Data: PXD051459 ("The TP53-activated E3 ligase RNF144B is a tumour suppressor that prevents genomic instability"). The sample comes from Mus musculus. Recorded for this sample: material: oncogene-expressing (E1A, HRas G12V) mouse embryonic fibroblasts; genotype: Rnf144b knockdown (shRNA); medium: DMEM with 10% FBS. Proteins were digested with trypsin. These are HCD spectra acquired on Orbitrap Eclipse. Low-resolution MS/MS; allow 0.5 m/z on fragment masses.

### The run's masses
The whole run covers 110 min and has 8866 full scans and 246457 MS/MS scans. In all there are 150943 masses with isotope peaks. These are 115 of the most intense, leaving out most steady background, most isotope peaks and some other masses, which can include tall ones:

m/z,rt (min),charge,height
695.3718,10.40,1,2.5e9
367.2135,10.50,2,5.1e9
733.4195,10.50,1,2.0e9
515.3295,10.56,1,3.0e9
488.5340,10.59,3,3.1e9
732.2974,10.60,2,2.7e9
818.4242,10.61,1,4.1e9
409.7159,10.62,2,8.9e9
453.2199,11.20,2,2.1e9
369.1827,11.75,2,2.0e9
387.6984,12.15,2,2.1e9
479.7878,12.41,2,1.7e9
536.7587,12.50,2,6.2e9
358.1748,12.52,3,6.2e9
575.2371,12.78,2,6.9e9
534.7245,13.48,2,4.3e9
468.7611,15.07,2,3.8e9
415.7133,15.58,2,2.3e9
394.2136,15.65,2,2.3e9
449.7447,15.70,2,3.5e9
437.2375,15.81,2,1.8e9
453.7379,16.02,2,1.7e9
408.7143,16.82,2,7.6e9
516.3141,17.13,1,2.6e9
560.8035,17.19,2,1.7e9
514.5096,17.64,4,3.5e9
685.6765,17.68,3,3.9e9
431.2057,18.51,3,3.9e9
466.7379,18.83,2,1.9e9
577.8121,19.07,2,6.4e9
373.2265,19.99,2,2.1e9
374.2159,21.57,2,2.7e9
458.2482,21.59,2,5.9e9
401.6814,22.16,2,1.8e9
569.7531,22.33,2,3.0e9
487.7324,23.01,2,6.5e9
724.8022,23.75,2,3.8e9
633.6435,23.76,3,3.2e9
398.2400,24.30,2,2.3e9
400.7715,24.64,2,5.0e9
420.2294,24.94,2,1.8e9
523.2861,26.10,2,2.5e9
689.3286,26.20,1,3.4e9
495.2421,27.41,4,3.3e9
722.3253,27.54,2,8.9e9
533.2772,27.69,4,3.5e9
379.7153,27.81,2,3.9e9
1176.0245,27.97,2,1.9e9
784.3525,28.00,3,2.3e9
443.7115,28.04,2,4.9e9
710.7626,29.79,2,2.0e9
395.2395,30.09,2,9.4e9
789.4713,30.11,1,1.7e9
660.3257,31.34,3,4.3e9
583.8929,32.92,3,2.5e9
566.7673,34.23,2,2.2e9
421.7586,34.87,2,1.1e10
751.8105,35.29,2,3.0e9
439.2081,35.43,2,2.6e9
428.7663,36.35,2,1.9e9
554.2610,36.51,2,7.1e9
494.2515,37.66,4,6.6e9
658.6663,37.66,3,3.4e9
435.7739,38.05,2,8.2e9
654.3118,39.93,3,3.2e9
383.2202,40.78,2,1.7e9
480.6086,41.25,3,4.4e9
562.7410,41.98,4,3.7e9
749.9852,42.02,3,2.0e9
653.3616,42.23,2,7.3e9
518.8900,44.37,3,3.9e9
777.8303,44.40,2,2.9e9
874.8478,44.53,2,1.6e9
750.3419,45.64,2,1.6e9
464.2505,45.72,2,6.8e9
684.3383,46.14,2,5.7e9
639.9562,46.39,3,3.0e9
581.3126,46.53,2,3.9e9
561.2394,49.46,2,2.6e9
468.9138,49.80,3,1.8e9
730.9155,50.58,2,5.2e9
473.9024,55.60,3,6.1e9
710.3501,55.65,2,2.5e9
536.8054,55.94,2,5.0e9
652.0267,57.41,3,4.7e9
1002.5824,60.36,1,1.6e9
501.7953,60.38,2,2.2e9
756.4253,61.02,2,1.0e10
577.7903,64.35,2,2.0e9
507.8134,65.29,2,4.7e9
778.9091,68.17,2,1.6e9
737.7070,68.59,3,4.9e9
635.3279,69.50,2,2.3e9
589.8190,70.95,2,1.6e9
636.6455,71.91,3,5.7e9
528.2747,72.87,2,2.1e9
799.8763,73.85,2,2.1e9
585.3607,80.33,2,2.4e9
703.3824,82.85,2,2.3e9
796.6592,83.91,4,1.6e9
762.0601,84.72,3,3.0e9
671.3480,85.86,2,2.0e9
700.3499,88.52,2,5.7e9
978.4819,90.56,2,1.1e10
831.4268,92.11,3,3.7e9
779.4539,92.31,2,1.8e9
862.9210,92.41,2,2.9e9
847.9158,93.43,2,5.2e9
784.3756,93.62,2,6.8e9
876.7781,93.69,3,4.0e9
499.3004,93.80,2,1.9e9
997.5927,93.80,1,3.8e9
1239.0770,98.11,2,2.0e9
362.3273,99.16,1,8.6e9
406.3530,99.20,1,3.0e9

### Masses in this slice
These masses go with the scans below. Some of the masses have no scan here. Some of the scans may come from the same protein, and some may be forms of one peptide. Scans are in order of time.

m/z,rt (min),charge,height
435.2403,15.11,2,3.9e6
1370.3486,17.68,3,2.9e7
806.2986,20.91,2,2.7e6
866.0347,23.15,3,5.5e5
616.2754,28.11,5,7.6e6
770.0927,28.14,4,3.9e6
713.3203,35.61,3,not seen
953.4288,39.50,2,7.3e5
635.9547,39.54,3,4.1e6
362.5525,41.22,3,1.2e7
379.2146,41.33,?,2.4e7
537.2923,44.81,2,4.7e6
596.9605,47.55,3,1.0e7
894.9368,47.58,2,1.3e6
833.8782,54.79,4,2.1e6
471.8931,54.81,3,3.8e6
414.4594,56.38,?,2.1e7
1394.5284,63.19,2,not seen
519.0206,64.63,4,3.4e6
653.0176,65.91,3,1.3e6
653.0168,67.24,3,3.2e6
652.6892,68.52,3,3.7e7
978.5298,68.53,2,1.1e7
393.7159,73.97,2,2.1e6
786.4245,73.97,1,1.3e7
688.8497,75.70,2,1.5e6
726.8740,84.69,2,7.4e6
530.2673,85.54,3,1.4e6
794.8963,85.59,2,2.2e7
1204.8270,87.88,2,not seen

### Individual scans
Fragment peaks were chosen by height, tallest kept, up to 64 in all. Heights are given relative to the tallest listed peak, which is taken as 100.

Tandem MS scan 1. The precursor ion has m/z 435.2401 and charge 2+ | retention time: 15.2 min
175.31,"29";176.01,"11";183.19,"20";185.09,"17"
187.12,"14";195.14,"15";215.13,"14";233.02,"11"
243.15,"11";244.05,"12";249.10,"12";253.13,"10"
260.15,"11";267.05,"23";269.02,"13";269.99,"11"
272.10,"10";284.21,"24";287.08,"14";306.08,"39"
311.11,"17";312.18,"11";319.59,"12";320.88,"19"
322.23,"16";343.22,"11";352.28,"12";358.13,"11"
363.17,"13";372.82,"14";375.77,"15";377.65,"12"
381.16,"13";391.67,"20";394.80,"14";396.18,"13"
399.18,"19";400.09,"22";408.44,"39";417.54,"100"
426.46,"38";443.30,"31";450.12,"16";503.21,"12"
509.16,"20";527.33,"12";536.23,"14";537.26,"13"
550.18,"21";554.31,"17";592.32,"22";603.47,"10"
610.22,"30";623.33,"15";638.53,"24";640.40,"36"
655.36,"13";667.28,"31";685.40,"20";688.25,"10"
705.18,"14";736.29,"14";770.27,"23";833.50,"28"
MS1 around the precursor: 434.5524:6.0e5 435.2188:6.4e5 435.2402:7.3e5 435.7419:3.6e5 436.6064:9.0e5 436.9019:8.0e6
Fragment assignments: 243.15 y2-NH3 | 249.10 b2-H2O | 260.15 y2 | 267.05 b2 | 306.08 b5 2+ | 343.22 y3-H2O | 396.18 b3 | 426.46 precursor-H2O 2+ | 509.16 b4 | 592.32 b5-H2O | 603.47 y5 | 610.22 b5
ID: HEELTIK [moderate]
Source protein: Isoform 3 of Transcriptional repressor NF-X1 (Nfx1, B1AY10-3), if the peptide is right

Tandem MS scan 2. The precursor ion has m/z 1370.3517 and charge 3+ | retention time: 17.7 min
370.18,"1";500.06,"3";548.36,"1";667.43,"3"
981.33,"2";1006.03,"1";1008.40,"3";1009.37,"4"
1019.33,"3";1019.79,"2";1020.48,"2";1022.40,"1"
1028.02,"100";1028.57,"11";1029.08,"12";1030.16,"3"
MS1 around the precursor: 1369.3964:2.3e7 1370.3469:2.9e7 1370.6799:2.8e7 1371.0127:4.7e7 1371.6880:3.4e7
Fragment assignments: 500.06 b5 | 1022.40 y9
ID: DAALEAVRSQAARWELPLTIVAYEDLFGGWTM[Oxidation]DAVAR with an M+1 precursor [very weak]; else DNNPVVM[Oxidation]LEN[Deamidated]ELMYGVAFELPAEAQSKDFLIPIGKAK with an M+1 precursor [very weak]; else DN[Deamidated]NPVVM[Oxidation]LENELMYGVAFELPAEAQSKDFLIPIGKAK with an M+1 precursor [very weak]; else DNN[Deamidated]PVVM[Oxidation]LENELMYGVAFELPAEAQSKDFLIPIGKAK with an M+1 precursor [very weak]

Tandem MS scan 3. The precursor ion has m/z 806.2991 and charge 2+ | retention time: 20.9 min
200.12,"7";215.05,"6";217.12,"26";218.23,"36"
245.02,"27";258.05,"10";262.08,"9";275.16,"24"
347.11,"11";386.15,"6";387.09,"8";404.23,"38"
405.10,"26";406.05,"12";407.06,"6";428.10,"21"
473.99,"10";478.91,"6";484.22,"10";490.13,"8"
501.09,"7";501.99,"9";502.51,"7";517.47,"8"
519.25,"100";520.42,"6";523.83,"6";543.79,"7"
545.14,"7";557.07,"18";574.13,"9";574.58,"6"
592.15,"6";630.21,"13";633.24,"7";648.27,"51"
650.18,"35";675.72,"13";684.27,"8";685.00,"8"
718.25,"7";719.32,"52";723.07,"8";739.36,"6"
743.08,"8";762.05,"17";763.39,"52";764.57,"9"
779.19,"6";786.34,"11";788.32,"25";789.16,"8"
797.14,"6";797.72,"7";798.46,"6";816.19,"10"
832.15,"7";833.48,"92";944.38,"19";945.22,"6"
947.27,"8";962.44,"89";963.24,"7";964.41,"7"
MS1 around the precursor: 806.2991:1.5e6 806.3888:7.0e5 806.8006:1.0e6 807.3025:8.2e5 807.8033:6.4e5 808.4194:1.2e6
Fragment assignments: 200.12 y2-H2O | 217.12 a2 | 218.23 y2 | 245.02 b2 | 347.11 y3 | 386.15 y4-H2O | 387.09 b3-H2O | 404.23 y4 | 405.10 b3 | 501.09 b4-H2O | 519.25 y5 | 520.42 y5 M+1 | 630.21 y6-H2O | 633.24 b5-NH3 | 648.27 y6 | 650.18 b5 | 684.27 y12 2+ | 719.32 y7 | 779.19 b6 | 833.48 y8 | 944.38 y9-H2O | 945.22 y9-H2O M+1 | 947.27 b8-NH3 | 962.44 y9 | 964.41 b8
ID: DEC[Carbamidomethyl]NMENAEN[Deamidated]GEAK [very strong]
Source protein: High mobility group nucleosome-binding domain-containing protein 5 (Hmgn5, Q9JL35)

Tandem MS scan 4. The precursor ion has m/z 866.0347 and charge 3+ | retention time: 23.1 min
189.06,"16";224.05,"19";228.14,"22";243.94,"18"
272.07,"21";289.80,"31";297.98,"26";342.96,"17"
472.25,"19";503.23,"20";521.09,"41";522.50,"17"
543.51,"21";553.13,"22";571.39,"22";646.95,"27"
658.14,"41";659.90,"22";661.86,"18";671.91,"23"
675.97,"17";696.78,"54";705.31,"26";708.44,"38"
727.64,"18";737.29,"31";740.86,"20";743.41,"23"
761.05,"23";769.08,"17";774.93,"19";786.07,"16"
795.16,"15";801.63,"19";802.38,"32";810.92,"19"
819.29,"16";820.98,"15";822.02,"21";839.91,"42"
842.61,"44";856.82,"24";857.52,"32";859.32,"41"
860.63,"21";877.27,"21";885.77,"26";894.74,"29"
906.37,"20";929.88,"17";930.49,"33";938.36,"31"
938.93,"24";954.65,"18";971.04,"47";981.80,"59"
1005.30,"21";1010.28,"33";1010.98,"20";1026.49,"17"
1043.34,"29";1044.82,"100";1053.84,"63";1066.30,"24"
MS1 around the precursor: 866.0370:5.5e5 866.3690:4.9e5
Fragment assignments: 272.07 b2-H2O | 472.25 b4-H2O | 522.50 y9 2+ | 571.39 y5 | 819.29 y7 | 859.32 y16 2+ | 906.37 y8 | 938.36 y18 2+ | 981.80 y19 2+ | 1010.28 y20 2+ | 1026.49 y9-NH3 | 1043.34 y9 | 1053.84 y21 2+
ID: EC[Carbamidomethyl]VTSGSSAN[Deamidated]GQTDSAHSFTTASHR [strong]; else EC[Carbamidomethyl]VTSGSSANGQ[Deamidated]TDSAHSFTTASHR [very weak]
Too few site-determining ions to place the modification firmly.
Source protein: DNA excision repair protein ERCC-5 (Ercc5, P35689)

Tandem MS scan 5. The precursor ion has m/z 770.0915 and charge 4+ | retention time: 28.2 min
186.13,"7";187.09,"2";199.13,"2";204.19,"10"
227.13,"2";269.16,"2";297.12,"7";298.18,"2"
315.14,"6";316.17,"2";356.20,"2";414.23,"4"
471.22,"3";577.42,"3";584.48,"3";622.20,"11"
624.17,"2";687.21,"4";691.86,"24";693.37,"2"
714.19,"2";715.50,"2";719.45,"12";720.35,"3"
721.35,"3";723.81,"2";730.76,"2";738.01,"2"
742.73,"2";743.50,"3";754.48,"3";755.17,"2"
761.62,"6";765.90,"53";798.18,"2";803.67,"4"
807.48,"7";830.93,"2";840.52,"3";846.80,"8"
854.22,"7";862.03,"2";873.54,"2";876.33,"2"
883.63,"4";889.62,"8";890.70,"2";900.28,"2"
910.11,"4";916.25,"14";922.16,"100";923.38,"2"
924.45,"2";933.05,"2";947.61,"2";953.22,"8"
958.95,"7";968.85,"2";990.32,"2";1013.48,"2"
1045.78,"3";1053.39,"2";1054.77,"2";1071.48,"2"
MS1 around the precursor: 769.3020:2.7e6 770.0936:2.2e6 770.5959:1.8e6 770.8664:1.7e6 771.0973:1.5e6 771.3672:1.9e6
Fragment assignments: 186.13 y2-H2O | 204.19 y2 | 297.12 b3-H2O | 315.14 b3 | 414.23 y7 2+ | 577.42 y5 | 622.20 y16 3+ | 714.19 y6 | 765.90 precursor-H2O 4+ | 807.48 y14 2+ | 846.80 y22 3+ | 922.16 y24 3+ | 990.32 y17 2+ | 1054.77 y18 2+ | 1071.48 y9
ID: EGQPEEDGKEDLHEEVGKEDLHEEDGK [very strong]
Source protein: High mobility group nucleosome-binding domain-containing protein 5 (Hmgn5, Q9JL35)

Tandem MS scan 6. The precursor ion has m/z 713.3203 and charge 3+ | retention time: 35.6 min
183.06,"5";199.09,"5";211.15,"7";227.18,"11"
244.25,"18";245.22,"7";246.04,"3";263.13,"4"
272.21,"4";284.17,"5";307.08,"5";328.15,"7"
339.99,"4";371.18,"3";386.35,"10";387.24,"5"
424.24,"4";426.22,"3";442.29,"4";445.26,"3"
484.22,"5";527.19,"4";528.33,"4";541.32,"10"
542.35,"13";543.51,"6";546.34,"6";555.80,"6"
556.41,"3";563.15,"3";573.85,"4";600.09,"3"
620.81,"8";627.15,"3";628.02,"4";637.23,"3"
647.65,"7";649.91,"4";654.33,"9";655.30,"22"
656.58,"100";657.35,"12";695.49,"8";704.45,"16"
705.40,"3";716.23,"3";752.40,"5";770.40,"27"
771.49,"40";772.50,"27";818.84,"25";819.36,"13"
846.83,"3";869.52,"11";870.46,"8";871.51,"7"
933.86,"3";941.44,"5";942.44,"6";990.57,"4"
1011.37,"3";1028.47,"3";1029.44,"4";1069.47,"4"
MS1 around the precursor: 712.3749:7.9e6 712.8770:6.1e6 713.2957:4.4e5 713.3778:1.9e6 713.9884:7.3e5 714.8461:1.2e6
Fragment assignments: 244.25 a3 | 484.22 b5-H2O | 637.23 y5 | 752.40 y6 | 770.40 y13 2+ | 818.84 y14 2+ | 869.52 y15 2+ | 1011.37 y8
ID: SSPETPPQDSTC[Carbamidomethyl]VDDIHPR [very strong]
Source protein: Phosphatidylinositide phosphatase SAC2 (Inpp5f, Q8CDA1)

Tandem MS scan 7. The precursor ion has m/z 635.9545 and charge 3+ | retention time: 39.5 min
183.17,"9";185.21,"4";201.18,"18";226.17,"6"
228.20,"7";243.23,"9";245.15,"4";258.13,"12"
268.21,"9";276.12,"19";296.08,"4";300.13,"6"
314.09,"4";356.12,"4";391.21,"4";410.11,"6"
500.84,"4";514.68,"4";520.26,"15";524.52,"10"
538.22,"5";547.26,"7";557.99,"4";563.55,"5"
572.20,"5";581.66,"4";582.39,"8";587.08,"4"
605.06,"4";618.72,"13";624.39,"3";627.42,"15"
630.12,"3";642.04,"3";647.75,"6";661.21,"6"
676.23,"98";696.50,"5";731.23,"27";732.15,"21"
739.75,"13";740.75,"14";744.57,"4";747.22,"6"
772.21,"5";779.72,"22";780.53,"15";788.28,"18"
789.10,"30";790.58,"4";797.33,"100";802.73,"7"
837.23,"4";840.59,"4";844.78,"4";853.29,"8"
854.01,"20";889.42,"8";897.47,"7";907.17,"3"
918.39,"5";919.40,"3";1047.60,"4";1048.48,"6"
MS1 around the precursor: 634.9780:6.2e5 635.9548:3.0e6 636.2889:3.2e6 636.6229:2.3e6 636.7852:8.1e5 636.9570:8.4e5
Fragment assignments: 201.18 b2 | 258.13 y2-H2O | 276.12 y2 | 296.08 b3-H2O | 314.09 b3 | 391.21 y3 | 410.11 b4-H2O | 524.52 y8 2+ | 538.22 b5-H2O | 547.26 y4 | 676.23 y5 | 731.23 y12-NH3 2+ or y12-H2O 2+ | 739.75 y12 2+ | 788.28 y13-NH3 2+ or y13-H2O 2+ | 789.10 y6 | 797.33 y13 2+ | 853.29 y14 2+ | 918.39 y7 | 919.40 y7 M+1 | 1047.60 y8
ID: EAINQGMDEELERDEK [very strong]
Source protein: Pyruvate dehydrogenase E1 component subunit beta, mitochondrial (Pdhb, Q9D051)

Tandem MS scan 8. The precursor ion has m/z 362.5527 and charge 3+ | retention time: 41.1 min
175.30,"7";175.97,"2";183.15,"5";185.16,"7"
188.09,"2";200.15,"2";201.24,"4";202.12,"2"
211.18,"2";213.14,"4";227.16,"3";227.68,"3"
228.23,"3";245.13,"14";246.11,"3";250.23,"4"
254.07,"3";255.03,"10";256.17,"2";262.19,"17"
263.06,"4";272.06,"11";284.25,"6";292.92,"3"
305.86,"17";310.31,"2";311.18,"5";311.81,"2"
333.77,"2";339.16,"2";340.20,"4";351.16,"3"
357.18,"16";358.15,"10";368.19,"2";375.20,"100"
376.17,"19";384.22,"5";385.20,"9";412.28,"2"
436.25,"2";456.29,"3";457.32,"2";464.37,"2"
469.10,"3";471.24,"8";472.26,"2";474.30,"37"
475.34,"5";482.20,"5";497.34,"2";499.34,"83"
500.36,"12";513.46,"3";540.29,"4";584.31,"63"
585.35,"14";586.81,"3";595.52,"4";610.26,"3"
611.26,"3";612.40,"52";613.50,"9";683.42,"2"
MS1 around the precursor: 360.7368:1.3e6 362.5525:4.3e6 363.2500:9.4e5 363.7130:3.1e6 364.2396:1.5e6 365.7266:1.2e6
Fragment assignments: 245.13 y2-NH3 | 255.03 b2-NH3 | 262.19 y2 | 272.06 b2 | 368.19 b3-NH3 | 375.20 y3 | 376.17 y3 M+1 | 385.20 b3 | 474.30 y4 | 475.34 y4 M+1 | 499.34 b4 | 500.36 b4 M+1 | 612.40 b5 | 613.50 b5 M+1
ID: DRINIVLSR [very strong]
Source protein: Dihydrofolate reductase (Dhfr, P00375)

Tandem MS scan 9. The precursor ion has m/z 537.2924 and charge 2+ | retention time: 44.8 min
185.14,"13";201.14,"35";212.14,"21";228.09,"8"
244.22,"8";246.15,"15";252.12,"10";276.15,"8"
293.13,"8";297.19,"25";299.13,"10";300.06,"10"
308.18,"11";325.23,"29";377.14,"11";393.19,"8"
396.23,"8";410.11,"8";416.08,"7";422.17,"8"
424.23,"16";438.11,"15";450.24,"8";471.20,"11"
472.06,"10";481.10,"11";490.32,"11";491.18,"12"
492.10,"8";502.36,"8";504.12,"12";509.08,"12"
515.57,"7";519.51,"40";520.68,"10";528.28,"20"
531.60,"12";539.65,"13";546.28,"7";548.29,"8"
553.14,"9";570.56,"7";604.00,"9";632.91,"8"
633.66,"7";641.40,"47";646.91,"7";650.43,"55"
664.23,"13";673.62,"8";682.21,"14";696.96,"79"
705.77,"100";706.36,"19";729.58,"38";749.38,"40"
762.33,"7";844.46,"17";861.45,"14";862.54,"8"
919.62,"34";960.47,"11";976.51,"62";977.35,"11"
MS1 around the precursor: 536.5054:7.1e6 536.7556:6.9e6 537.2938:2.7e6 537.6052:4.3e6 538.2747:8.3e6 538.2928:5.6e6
Fragment assignments: 212.14 b3 | 276.15 y2 | 297.19 a4 | 325.23 b4 | 377.14 y3 | 396.23 a5 | 424.23 b5 | 490.32 y4 | 528.28 precursor-H2O 2+ | 650.43 y5 | 749.38 y6 | 844.46 y7-H2O | 862.54 y7 | 919.62 y8 | 976.51 y9 | 977.35 y9 M+1
ID: PGGLVC[Carbamidomethyl]LTTR [very strong]
Source protein: Methyltransferase like 27 (Mettl27, Q8BGM4)

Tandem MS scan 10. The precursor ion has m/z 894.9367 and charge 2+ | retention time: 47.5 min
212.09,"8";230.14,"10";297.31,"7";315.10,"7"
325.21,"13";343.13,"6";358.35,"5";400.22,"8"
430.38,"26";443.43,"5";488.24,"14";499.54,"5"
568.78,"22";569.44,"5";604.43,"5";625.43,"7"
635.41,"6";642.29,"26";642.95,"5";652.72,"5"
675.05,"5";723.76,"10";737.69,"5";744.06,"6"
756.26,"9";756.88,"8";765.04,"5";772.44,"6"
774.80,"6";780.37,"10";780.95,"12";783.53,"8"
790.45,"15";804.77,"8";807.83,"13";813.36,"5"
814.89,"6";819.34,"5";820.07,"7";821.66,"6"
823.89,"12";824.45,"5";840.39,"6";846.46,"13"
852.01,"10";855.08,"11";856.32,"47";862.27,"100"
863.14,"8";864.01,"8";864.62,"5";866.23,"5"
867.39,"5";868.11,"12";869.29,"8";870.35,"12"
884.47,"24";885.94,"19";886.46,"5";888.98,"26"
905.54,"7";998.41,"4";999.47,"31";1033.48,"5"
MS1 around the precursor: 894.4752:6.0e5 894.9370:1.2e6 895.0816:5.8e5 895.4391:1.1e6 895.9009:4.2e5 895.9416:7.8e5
Fragment assignments: 212.09 b3-H2O | 230.14 b3 | 325.21 b4-H2O | 343.13 b4 | 430.38 y4 | 488.24 b5-H2O | 568.78 y10 2+ | 635.41 b6-H2O | 642.29 y6 or y11 2+ | 723.76 y12 2+ | 772.44 b7-H2O | 780.37 y13 2+ | 790.45 b7 | 823.89 y14 2+ | 867.39 y8-NH3 | 884.47 y8 | 885.94 precursor-H2O 2+ | 905.54 b8 | 999.47 y9 | 1033.48 b9
ID: AASIYFHDQNPDAALR [very strong]
Source protein: Coatomer subunit epsilon (Cope, O89079)

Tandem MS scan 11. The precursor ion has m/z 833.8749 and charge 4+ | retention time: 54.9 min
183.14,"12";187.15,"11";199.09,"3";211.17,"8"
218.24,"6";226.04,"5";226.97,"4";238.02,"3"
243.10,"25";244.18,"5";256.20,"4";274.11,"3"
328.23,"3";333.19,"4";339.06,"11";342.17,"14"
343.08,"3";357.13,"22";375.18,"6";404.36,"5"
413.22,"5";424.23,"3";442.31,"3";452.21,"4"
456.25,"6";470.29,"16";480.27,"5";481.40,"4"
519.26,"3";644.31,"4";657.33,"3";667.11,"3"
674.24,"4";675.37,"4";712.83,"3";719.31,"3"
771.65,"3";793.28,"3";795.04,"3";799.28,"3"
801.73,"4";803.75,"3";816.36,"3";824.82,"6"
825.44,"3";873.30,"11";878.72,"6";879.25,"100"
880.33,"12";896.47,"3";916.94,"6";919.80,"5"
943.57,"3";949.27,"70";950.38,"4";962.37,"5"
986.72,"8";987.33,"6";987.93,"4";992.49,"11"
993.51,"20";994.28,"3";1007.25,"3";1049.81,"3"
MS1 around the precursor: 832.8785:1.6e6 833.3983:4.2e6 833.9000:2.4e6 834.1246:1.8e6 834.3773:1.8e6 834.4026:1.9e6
Relative to scan 3, this peptide measures about 1720.89 Da heavier. The peaks in common include scan 3's y2, y4, y5, y7 and y9.
Fragment assignments: 187.15 b2 | 218.24 y2 | 256.20 b3-H2O | 274.11 b3 | 357.13 b4-H2O | 375.18 b4 | 404.36 y4 | 470.29 b5-H2O | 519.26 y5 | 719.31 y7 | 873.30 y23-H2O 3+ | 879.25 y23 3+ | 949.27 y25 3+ | 962.37 y9
ID: DASTIPIPETKPEDVKDEC[Carbamidomethyl]NMENAEN[Deamidated]GEAK [strong]
Source protein: High mobility group nucleosome-binding domain-containing protein 5 (Hmgn5, Q9JL35)

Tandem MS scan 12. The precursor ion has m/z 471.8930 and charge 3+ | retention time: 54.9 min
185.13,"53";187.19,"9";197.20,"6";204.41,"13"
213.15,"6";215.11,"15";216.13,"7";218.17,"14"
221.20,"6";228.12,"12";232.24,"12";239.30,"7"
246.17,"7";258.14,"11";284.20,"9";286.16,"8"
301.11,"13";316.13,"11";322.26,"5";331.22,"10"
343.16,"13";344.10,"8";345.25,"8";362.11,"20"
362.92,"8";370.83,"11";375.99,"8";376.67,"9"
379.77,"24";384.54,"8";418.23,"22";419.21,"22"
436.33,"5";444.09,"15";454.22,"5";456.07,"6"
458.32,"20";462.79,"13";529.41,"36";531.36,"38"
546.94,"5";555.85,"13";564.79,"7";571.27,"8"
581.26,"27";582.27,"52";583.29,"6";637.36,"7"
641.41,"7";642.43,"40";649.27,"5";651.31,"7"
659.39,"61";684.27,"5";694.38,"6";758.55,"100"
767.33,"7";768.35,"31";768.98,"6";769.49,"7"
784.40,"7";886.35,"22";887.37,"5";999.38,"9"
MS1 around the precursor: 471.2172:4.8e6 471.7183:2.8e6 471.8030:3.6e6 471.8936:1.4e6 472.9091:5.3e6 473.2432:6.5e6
Fragment assignments: 187.19 y2-NH3 | 258.14 a2 | 286.16 b2 | 301.11 y3-H2O | 343.16 y6 2+ | 444.09 y8 2+ | 456.07 y4 | 555.85 y10-H2O 2+ | 564.79 y10 2+ | 571.27 y5 | 684.27 y6 | 886.35 y8 | 887.37 y8 M+1 | 999.38 y9
ID: VWELSDIDHDGK [strong]
Source protein: Epidermal growth factor receptor substrate 15 (Eps15, P42567)

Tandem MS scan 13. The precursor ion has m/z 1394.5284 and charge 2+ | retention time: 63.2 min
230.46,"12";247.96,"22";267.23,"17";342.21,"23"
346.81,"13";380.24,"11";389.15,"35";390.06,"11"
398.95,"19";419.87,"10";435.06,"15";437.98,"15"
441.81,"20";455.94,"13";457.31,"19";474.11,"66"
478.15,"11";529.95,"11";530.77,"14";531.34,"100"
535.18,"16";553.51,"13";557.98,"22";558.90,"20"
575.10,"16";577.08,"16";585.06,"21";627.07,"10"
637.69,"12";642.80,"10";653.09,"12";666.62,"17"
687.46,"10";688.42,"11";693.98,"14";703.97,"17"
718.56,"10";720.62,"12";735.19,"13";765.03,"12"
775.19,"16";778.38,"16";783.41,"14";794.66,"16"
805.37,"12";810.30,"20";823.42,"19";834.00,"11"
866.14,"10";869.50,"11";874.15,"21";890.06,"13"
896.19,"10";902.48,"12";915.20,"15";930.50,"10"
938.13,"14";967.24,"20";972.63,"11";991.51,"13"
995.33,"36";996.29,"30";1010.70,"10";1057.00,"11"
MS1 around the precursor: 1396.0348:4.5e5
Fragment assignments: 247.96 y2 | 389.15 a4 | 398.95 b4-H2O | 474.11 b5 or y4 | 531.34 y5 | 575.10 a6 | 585.06 b6-H2O | 823.42 y7 | 995.33 y9
ID: EDDGGEDDDANC[Carbamidomethyl]NLIC[Carbamidomethyl]GDEYGPETK [strong]
Source protein: ATP-dependent RNA helicase A (Dhx9, O70133)

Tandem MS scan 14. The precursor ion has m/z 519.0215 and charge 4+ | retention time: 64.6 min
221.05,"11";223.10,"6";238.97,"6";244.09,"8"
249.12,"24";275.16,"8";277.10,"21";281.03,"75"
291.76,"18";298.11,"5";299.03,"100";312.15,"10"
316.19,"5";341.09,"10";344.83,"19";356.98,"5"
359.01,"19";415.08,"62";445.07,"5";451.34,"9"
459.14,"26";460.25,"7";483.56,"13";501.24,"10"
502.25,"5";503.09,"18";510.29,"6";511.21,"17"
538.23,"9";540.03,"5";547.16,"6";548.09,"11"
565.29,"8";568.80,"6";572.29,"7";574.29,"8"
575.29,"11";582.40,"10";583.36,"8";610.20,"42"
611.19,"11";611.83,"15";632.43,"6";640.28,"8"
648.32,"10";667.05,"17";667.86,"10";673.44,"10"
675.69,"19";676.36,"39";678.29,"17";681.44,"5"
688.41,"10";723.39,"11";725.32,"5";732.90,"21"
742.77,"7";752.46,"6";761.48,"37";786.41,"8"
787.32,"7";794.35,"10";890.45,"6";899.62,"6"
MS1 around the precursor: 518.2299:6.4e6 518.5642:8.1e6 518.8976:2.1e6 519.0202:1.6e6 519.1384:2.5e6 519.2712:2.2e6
Fragment assignments: 312.15 y2 | 459.14 y3 | 460.25 y3 M+1 | 483.56 b9 2+ | 511.21 b5 | 572.29 y4 | 610.20 b6 | 611.19 b6 M+1 | 611.83 y10 2+ | 673.44 y5 | 676.36 y11 2+ | 723.39 b7 | 732.90 y12 2+ | 786.41 y6 | 899.62 y7
ID: DSHGNVIENAHLLTLFHR [very strong]
Source protein: DNA excision repair protein ERCC-5 (Ercc5, P35689)

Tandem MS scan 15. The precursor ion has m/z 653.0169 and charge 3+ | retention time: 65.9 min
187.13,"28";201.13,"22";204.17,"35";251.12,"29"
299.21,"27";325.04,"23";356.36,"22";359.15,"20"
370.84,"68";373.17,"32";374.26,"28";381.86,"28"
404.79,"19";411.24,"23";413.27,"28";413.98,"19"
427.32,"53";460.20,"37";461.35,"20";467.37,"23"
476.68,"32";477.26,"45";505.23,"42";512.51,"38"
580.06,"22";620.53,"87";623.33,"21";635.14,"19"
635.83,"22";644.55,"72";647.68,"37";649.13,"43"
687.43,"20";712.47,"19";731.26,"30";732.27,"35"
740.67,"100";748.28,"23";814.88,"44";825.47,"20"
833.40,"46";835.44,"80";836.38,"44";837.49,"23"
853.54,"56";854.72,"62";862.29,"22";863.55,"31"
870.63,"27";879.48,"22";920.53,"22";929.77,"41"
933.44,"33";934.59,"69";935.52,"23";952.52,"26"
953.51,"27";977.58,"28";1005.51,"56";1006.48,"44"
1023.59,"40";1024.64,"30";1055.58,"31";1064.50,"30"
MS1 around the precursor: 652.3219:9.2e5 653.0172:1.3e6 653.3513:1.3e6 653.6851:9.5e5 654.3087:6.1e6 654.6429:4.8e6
Fragment assignments: 187.13 y2-NH3 | 204.17 y2 | 299.21 y3-H2O | 356.36 y4-H2O | 370.84 b6 2+ | 374.26 y4 | 427.32 b7 2+ | 505.23 y5 | 512.51 b9 2+ | 712.47 a6 | 748.28 y7 | 825.47 a7 | 835.44 y8 | 836.38 y8 M+1 | 853.54 b7 | 920.53 y17-H2O 2+ | 929.77 y17 2+ | 934.59 y9 or b8-H2O | 952.52 b8 | 1005.51 y10 | 1006.48 y10 M+1 | 1023.59 b9 | 1024.64 b9 M+1
ID: VRPLNC[Carbamidomethyl]IVAVSQN[Deamidated]MGIGK [very strong]
Source protein: Dihydrofolate reductase (Dhfr, P00375)

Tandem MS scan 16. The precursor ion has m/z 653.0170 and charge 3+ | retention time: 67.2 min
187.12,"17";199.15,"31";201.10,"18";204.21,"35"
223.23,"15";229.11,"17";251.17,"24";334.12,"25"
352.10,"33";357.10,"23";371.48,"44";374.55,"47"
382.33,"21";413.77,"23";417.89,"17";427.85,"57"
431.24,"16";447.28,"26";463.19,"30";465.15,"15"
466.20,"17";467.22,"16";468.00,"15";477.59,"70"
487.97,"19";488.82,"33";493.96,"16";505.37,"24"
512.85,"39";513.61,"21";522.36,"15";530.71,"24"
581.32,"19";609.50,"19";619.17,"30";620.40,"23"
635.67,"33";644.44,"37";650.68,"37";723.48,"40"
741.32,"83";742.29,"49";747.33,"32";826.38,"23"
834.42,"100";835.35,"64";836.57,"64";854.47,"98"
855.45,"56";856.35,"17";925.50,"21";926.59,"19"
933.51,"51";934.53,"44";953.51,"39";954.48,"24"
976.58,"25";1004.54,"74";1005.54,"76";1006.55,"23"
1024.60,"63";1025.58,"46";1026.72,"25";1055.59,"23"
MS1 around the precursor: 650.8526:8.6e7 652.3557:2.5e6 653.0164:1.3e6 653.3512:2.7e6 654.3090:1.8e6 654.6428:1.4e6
Same precursor as scan 15. A modification may sit on another residue here, which would move the fragments between the two sites. Shared peaks include that scan's b9 2+, y2 and y5.
Fragment assignments: 187.12 y2-NH3 | 204.21 y2 | 371.48 b6 2+ | 417.89 y8 2+ | 427.85 b7 2+ | 466.20 b4 | 493.96 y10-H2O 2+ | 505.37 y5 | 512.85 b9 2+ | 581.32 b5 | 741.32 b6 | 742.29 b6 M+1 | 747.33 y7 | 834.42 y8 | 835.35 y8 M+1 | 854.47 b7 | 855.45 b7 M+1 | 933.51 y9 | 953.51 b8 | 954.48 b8 M+1 | 1004.54 y10 | 1024.60 b9 | 1025.58 b9 M+1
ID: VRPLN[Deamidated]C[Carbamidomethyl]IVAVSQNMGIGK [strong]
Source protein: Dihydrofolate reductase (Dhfr, P00375)

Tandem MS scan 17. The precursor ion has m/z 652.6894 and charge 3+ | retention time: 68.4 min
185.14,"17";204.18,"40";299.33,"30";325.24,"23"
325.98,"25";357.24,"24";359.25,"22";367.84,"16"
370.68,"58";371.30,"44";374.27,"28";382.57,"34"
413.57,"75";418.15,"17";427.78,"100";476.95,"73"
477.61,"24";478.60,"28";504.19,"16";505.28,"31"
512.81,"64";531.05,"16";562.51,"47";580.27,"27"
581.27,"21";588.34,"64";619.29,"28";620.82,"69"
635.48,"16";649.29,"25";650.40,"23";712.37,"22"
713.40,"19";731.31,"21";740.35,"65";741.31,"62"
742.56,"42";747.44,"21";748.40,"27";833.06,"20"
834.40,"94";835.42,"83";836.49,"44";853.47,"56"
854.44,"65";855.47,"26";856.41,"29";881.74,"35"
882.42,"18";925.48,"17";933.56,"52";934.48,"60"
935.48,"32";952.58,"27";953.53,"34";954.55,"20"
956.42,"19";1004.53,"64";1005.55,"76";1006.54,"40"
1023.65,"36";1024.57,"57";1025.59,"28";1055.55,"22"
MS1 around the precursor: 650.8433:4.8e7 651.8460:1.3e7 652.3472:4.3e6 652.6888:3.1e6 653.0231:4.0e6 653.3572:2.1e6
Compared with scan 15, the neutral mass is about 0.98 Da lighter. Shared peaks include that scan's b6 2+, b7, b8, b9, y2, y4 and y5.
Fragment assignments: 204.18 y2 | 325.24 a3 | 357.24 y4-NH3 | 370.68 b6 2+ | 374.27 y4 | 476.95 b8 2+ | 505.28 y5 | 580.27 b5 | 619.29 y6 | 712.37 a6 | 740.35 b6 | 747.44 y7 | 834.40 y8 | 853.47 b7 | 933.56 y9 | 952.58 b8 | 1004.53 y10 | 1023.65 b9
ID: VRPLNC[Carbamidomethyl]IVAVSQNMGIGK [very strong]
Source protein: Dihydrofolate reductase (Dhfr, P00375)

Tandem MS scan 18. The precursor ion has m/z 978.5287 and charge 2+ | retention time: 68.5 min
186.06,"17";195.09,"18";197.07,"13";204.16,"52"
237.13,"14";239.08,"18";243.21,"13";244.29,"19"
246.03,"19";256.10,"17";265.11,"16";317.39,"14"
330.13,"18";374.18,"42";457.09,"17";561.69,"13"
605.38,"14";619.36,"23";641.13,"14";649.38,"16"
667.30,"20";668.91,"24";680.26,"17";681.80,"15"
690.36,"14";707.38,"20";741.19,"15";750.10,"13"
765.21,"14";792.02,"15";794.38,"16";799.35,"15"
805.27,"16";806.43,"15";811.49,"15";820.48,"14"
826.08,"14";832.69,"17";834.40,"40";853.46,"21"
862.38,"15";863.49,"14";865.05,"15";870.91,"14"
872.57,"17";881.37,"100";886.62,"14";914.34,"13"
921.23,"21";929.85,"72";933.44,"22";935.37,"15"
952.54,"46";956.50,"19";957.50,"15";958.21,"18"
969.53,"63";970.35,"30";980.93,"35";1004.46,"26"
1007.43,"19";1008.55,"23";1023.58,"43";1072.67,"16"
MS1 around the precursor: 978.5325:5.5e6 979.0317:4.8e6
Same neutral mass as scan 17, at another charge and at about the same time. The peaks in common include scan 17's b8, b9, y2, y4, y6, y8, y9 and y10.
Fragment assignments: 186.06 y2-H2O | 204.16 y2 | 239.08 b2-NH3 | 256.10 b2 | 374.18 y4 | 619.36 y6 | 834.40 y8 | 853.46 b7 | 933.44 y9 | 952.54 b8 | 969.53 precursor-H2O 2+ | 1004.46 y10 | 1023.58 b9
ID: VRPLNC[Carbamidomethyl]IVAVSQNMGIGK [very strong]
Source protein: Dihydrofolate reductase (Dhfr, P00375)

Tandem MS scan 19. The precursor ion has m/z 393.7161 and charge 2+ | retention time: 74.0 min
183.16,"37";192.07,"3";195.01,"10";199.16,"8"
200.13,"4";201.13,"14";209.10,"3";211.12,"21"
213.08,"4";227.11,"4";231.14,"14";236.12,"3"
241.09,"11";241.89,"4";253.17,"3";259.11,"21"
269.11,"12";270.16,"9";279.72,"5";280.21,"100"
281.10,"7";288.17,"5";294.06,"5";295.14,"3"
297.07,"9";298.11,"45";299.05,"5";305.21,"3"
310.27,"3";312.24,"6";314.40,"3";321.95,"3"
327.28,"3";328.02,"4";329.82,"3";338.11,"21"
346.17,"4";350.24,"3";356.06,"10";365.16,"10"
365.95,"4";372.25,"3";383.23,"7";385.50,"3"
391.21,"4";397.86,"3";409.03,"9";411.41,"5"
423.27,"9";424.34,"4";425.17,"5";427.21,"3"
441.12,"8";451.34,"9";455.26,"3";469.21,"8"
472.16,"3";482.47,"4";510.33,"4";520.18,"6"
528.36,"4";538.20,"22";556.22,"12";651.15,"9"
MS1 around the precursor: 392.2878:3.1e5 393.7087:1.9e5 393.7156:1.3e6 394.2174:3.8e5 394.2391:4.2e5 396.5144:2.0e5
Fragment assignments: 231.14 y2 | 241.09 b2-H2O | 259.11 b2 | 338.11 b3-H2O | 356.06 b3 | 469.21 b4 | 510.33 y5-H2O | 538.20 b5-H2O | 556.22 b5
ID: EEPLSIV [strong]
Source protein: High mobility group nucleosome-binding domain-containing protein 5 (Hmgn5, Q9JL35)

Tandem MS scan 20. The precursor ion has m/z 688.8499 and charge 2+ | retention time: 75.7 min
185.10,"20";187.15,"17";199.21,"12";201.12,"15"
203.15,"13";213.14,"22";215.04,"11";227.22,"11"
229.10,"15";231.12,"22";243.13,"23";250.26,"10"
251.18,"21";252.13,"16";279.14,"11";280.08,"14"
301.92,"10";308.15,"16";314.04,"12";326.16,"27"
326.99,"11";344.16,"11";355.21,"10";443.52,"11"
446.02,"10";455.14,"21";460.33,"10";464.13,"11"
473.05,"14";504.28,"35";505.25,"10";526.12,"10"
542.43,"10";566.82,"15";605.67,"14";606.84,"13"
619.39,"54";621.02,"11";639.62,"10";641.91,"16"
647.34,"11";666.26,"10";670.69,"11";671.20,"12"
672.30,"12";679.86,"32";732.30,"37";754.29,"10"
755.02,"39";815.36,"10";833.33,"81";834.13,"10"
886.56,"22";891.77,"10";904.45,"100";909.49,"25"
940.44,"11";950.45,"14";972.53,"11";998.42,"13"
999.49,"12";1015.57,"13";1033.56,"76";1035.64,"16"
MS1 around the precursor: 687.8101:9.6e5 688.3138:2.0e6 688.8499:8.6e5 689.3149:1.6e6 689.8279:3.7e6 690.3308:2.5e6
Fragment assignments: 203.15 a2 | 213.14 b2-H2O | 231.12 b2 | 326.16 b3-H2O | 344.16 b3 | 455.14 b4-H2O | 504.28 y4 | 505.25 y4 M+1 | 619.39 y5 | 679.86 precursor-H2O 2+ | 732.30 y6 | 833.33 y7 | 904.45 y8 | 1033.56 y9
ID: ETLEATLDSLER [very strong]
Source protein: Methyltransferase like 27 (Mettl27, Q8BGM4)

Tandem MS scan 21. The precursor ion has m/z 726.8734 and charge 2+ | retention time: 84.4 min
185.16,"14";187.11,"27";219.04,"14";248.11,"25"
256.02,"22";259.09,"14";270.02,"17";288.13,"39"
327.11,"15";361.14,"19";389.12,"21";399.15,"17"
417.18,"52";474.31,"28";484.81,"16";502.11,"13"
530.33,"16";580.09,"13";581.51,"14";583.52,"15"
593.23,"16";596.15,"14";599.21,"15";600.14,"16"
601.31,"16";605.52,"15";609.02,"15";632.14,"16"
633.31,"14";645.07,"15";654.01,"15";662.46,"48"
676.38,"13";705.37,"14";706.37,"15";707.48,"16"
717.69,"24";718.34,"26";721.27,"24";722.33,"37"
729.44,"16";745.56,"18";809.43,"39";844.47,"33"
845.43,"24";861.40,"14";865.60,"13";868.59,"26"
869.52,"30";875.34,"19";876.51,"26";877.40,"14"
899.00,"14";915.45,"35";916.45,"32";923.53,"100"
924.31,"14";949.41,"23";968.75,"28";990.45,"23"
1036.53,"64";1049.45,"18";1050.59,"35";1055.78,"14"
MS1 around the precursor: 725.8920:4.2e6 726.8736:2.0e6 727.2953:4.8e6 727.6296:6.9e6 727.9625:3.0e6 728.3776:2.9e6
Fragment assignments: 248.11 y2 | 270.02 b3-H2O | 288.13 b3 | 361.14 y3 | 389.12 a4 | 399.15 b4-H2O | 417.18 b4 | 474.31 y4 | 530.33 b5 | 583.52 y10 2+ | 662.46 y6 | 676.38 y12 2+ | 809.43 y7 | 923.53 y8 | 1036.53 y9
ID: TGEEINFGMLITK [very strong]
Source protein: Double-strand break repair protein MRE11 (Mre11, Q61216)

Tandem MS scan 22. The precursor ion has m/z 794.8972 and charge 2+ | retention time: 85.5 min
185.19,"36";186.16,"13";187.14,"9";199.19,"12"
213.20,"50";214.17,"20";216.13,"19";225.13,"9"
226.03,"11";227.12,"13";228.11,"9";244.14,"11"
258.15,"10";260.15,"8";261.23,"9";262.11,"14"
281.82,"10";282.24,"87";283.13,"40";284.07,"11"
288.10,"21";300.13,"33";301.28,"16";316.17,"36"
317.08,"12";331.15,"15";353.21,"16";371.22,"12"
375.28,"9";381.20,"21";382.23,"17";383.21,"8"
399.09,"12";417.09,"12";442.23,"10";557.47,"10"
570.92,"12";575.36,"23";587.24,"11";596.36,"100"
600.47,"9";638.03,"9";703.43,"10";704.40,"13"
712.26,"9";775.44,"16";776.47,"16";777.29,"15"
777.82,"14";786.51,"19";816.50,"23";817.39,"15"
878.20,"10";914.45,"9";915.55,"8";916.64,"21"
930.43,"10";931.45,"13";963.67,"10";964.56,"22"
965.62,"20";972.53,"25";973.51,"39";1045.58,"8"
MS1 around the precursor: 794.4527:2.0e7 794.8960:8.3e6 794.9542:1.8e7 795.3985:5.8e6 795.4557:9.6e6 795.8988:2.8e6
Fragment assignments: 244.14 y2-H2O | 262.11 y2 | 288.10 a2 | 316.17 b2 | 375.28 y3 | 399.09 b3-H2O | 417.09 b3 | 575.36 y5 | 703.43 y6 | 816.50 y7 | 817.39 y7 M+1 | 972.53 y9
ID: WETAEGVLQEALDK [very strong]
Source protein: Coatomer subunit epsilon (Cope, O89079)

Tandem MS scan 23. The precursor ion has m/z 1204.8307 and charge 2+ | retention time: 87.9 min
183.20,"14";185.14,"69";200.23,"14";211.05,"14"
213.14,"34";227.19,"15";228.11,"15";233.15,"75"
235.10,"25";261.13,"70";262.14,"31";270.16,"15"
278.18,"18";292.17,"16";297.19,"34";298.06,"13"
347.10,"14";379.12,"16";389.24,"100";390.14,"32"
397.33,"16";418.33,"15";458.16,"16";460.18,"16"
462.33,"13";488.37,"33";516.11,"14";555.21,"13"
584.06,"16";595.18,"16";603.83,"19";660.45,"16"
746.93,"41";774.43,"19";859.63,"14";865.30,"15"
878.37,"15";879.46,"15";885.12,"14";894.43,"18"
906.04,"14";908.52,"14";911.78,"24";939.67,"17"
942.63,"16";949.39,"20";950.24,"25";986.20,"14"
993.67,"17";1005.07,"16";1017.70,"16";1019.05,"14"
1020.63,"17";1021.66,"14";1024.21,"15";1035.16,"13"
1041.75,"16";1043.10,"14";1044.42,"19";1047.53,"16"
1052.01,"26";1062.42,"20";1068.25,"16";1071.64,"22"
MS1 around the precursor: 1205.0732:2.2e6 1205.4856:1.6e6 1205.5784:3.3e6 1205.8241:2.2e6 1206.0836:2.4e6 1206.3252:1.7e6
Fragment assignments: none
ID: no peptide assigned

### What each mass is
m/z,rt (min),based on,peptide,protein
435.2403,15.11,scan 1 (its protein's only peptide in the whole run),HEELTIK (uncertain),"Nfx1, if the peptide is right (rests on one peptide)"
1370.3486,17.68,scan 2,DAALEAVRSQAARWELPLTIVAYEDLFGGWTM[Oxidation]DAVAR with an M+1 precursor (only a guess),-
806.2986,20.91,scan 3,DEC[Carbamidomethyl]NMENAEN[Deamidated]GEAK,Hmgn5
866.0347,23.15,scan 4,EC[Carbamidomethyl]VTSGSSAN[Deamidated]GQTDSAHSFTTASHR (site uncertain),Ercc5
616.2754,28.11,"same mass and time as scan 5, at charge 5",EGQPEEDGKEDLHEEVGKEDLHEEDGK,Hmgn5
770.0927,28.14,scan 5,EGQPEEDGKEDLHEEVGKEDLHEEDGK,Hmgn5
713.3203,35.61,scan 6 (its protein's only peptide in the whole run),SSPETPPQDSTC[Carbamidomethyl]VDDIHPR,Inpp5f (rests on one peptide)
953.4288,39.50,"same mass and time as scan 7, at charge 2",EAINQGMDEELERDEK,Pdhb
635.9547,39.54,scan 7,EAINQGMDEELERDEK,Pdhb
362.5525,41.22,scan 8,DRINIVLSR,Dhfr
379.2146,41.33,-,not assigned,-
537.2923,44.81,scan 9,PGGLVC[Carbamidomethyl]LTTR,Mettl27
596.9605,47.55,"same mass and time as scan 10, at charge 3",AASIYFHDQNPDAALR,Cope
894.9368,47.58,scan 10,AASIYFHDQNPDAALR,Cope
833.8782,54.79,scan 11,DASTIPIPETKPEDVKDEC[Carbamidomethyl]NMENAEN[Deamidated]GEAK,Hmgn5
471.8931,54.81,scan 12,VWELSDIDHDGK,Eps15
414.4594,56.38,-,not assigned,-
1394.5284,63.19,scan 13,EDDGGEDDDANC[Carbamidomethyl]NLIC[Carbamidomethyl]GDEYGPETK,Dhx9
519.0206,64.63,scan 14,DSHGNVIENAHLLTLFHR,Ercc5
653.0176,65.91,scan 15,VRPLNC[Carbamidomethyl]IVAVSQN[Deamidated]MGIGK,Dhfr
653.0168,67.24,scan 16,VRPLN[Deamidated]C[Carbamidomethyl]IVAVSQNMGIGK,Dhfr
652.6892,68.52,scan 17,VRPLNC[Carbamidomethyl]IVAVSQNMGIGK,Dhfr
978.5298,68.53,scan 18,VRPLNC[Carbamidomethyl]IVAVSQNMGIGK,Dhfr
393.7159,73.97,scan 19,EEPLSIV,Hmgn5
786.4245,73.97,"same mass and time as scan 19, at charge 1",EEPLSIV,Hmgn5
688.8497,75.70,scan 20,ETLEATLDSLER,Mettl27
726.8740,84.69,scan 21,TGEEINFGMLITK,Mre11
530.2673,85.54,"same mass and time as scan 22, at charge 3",WETAEGVLQEALDK,Cope
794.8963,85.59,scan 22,WETAEGVLQEALDK,Cope
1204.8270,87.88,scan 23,not assigned,-

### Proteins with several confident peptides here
- Scans 3, 5, 11 and 19: 4 peptides of High mobility group nucleosome-binding domain-containing protein 5 (Hmgn5, Q9JL35). These scans cover residues 54-83, 237-263 and 400-406 of its 406 residues.
- Scans 4 and 14: 2 peptides of DNA excision repair protein ERCC-5 (Ercc5, P35689). These scans cover residues 44-61 and 452-476 of its 1170 residues.
- Scans 8, 15, 16, 17 and 18: 2 peptides of Dihydrofolate reductase (Dhfr, P00375). These scans cover residues 2-19 and 70-78 of its 187 residues.
- Scans 9 and 20: 2 peptides of Methyltransferase like 27 (Mettl27, Q8BGM4). These scans cover residues 160-169 and 179-190 of its 238 residues.
- Scans 10 and 22: 2 peptides of Coatomer subunit epsilon (Cope, O89079). These scans cover residues 123-138 and 232-245 of its 308 residues.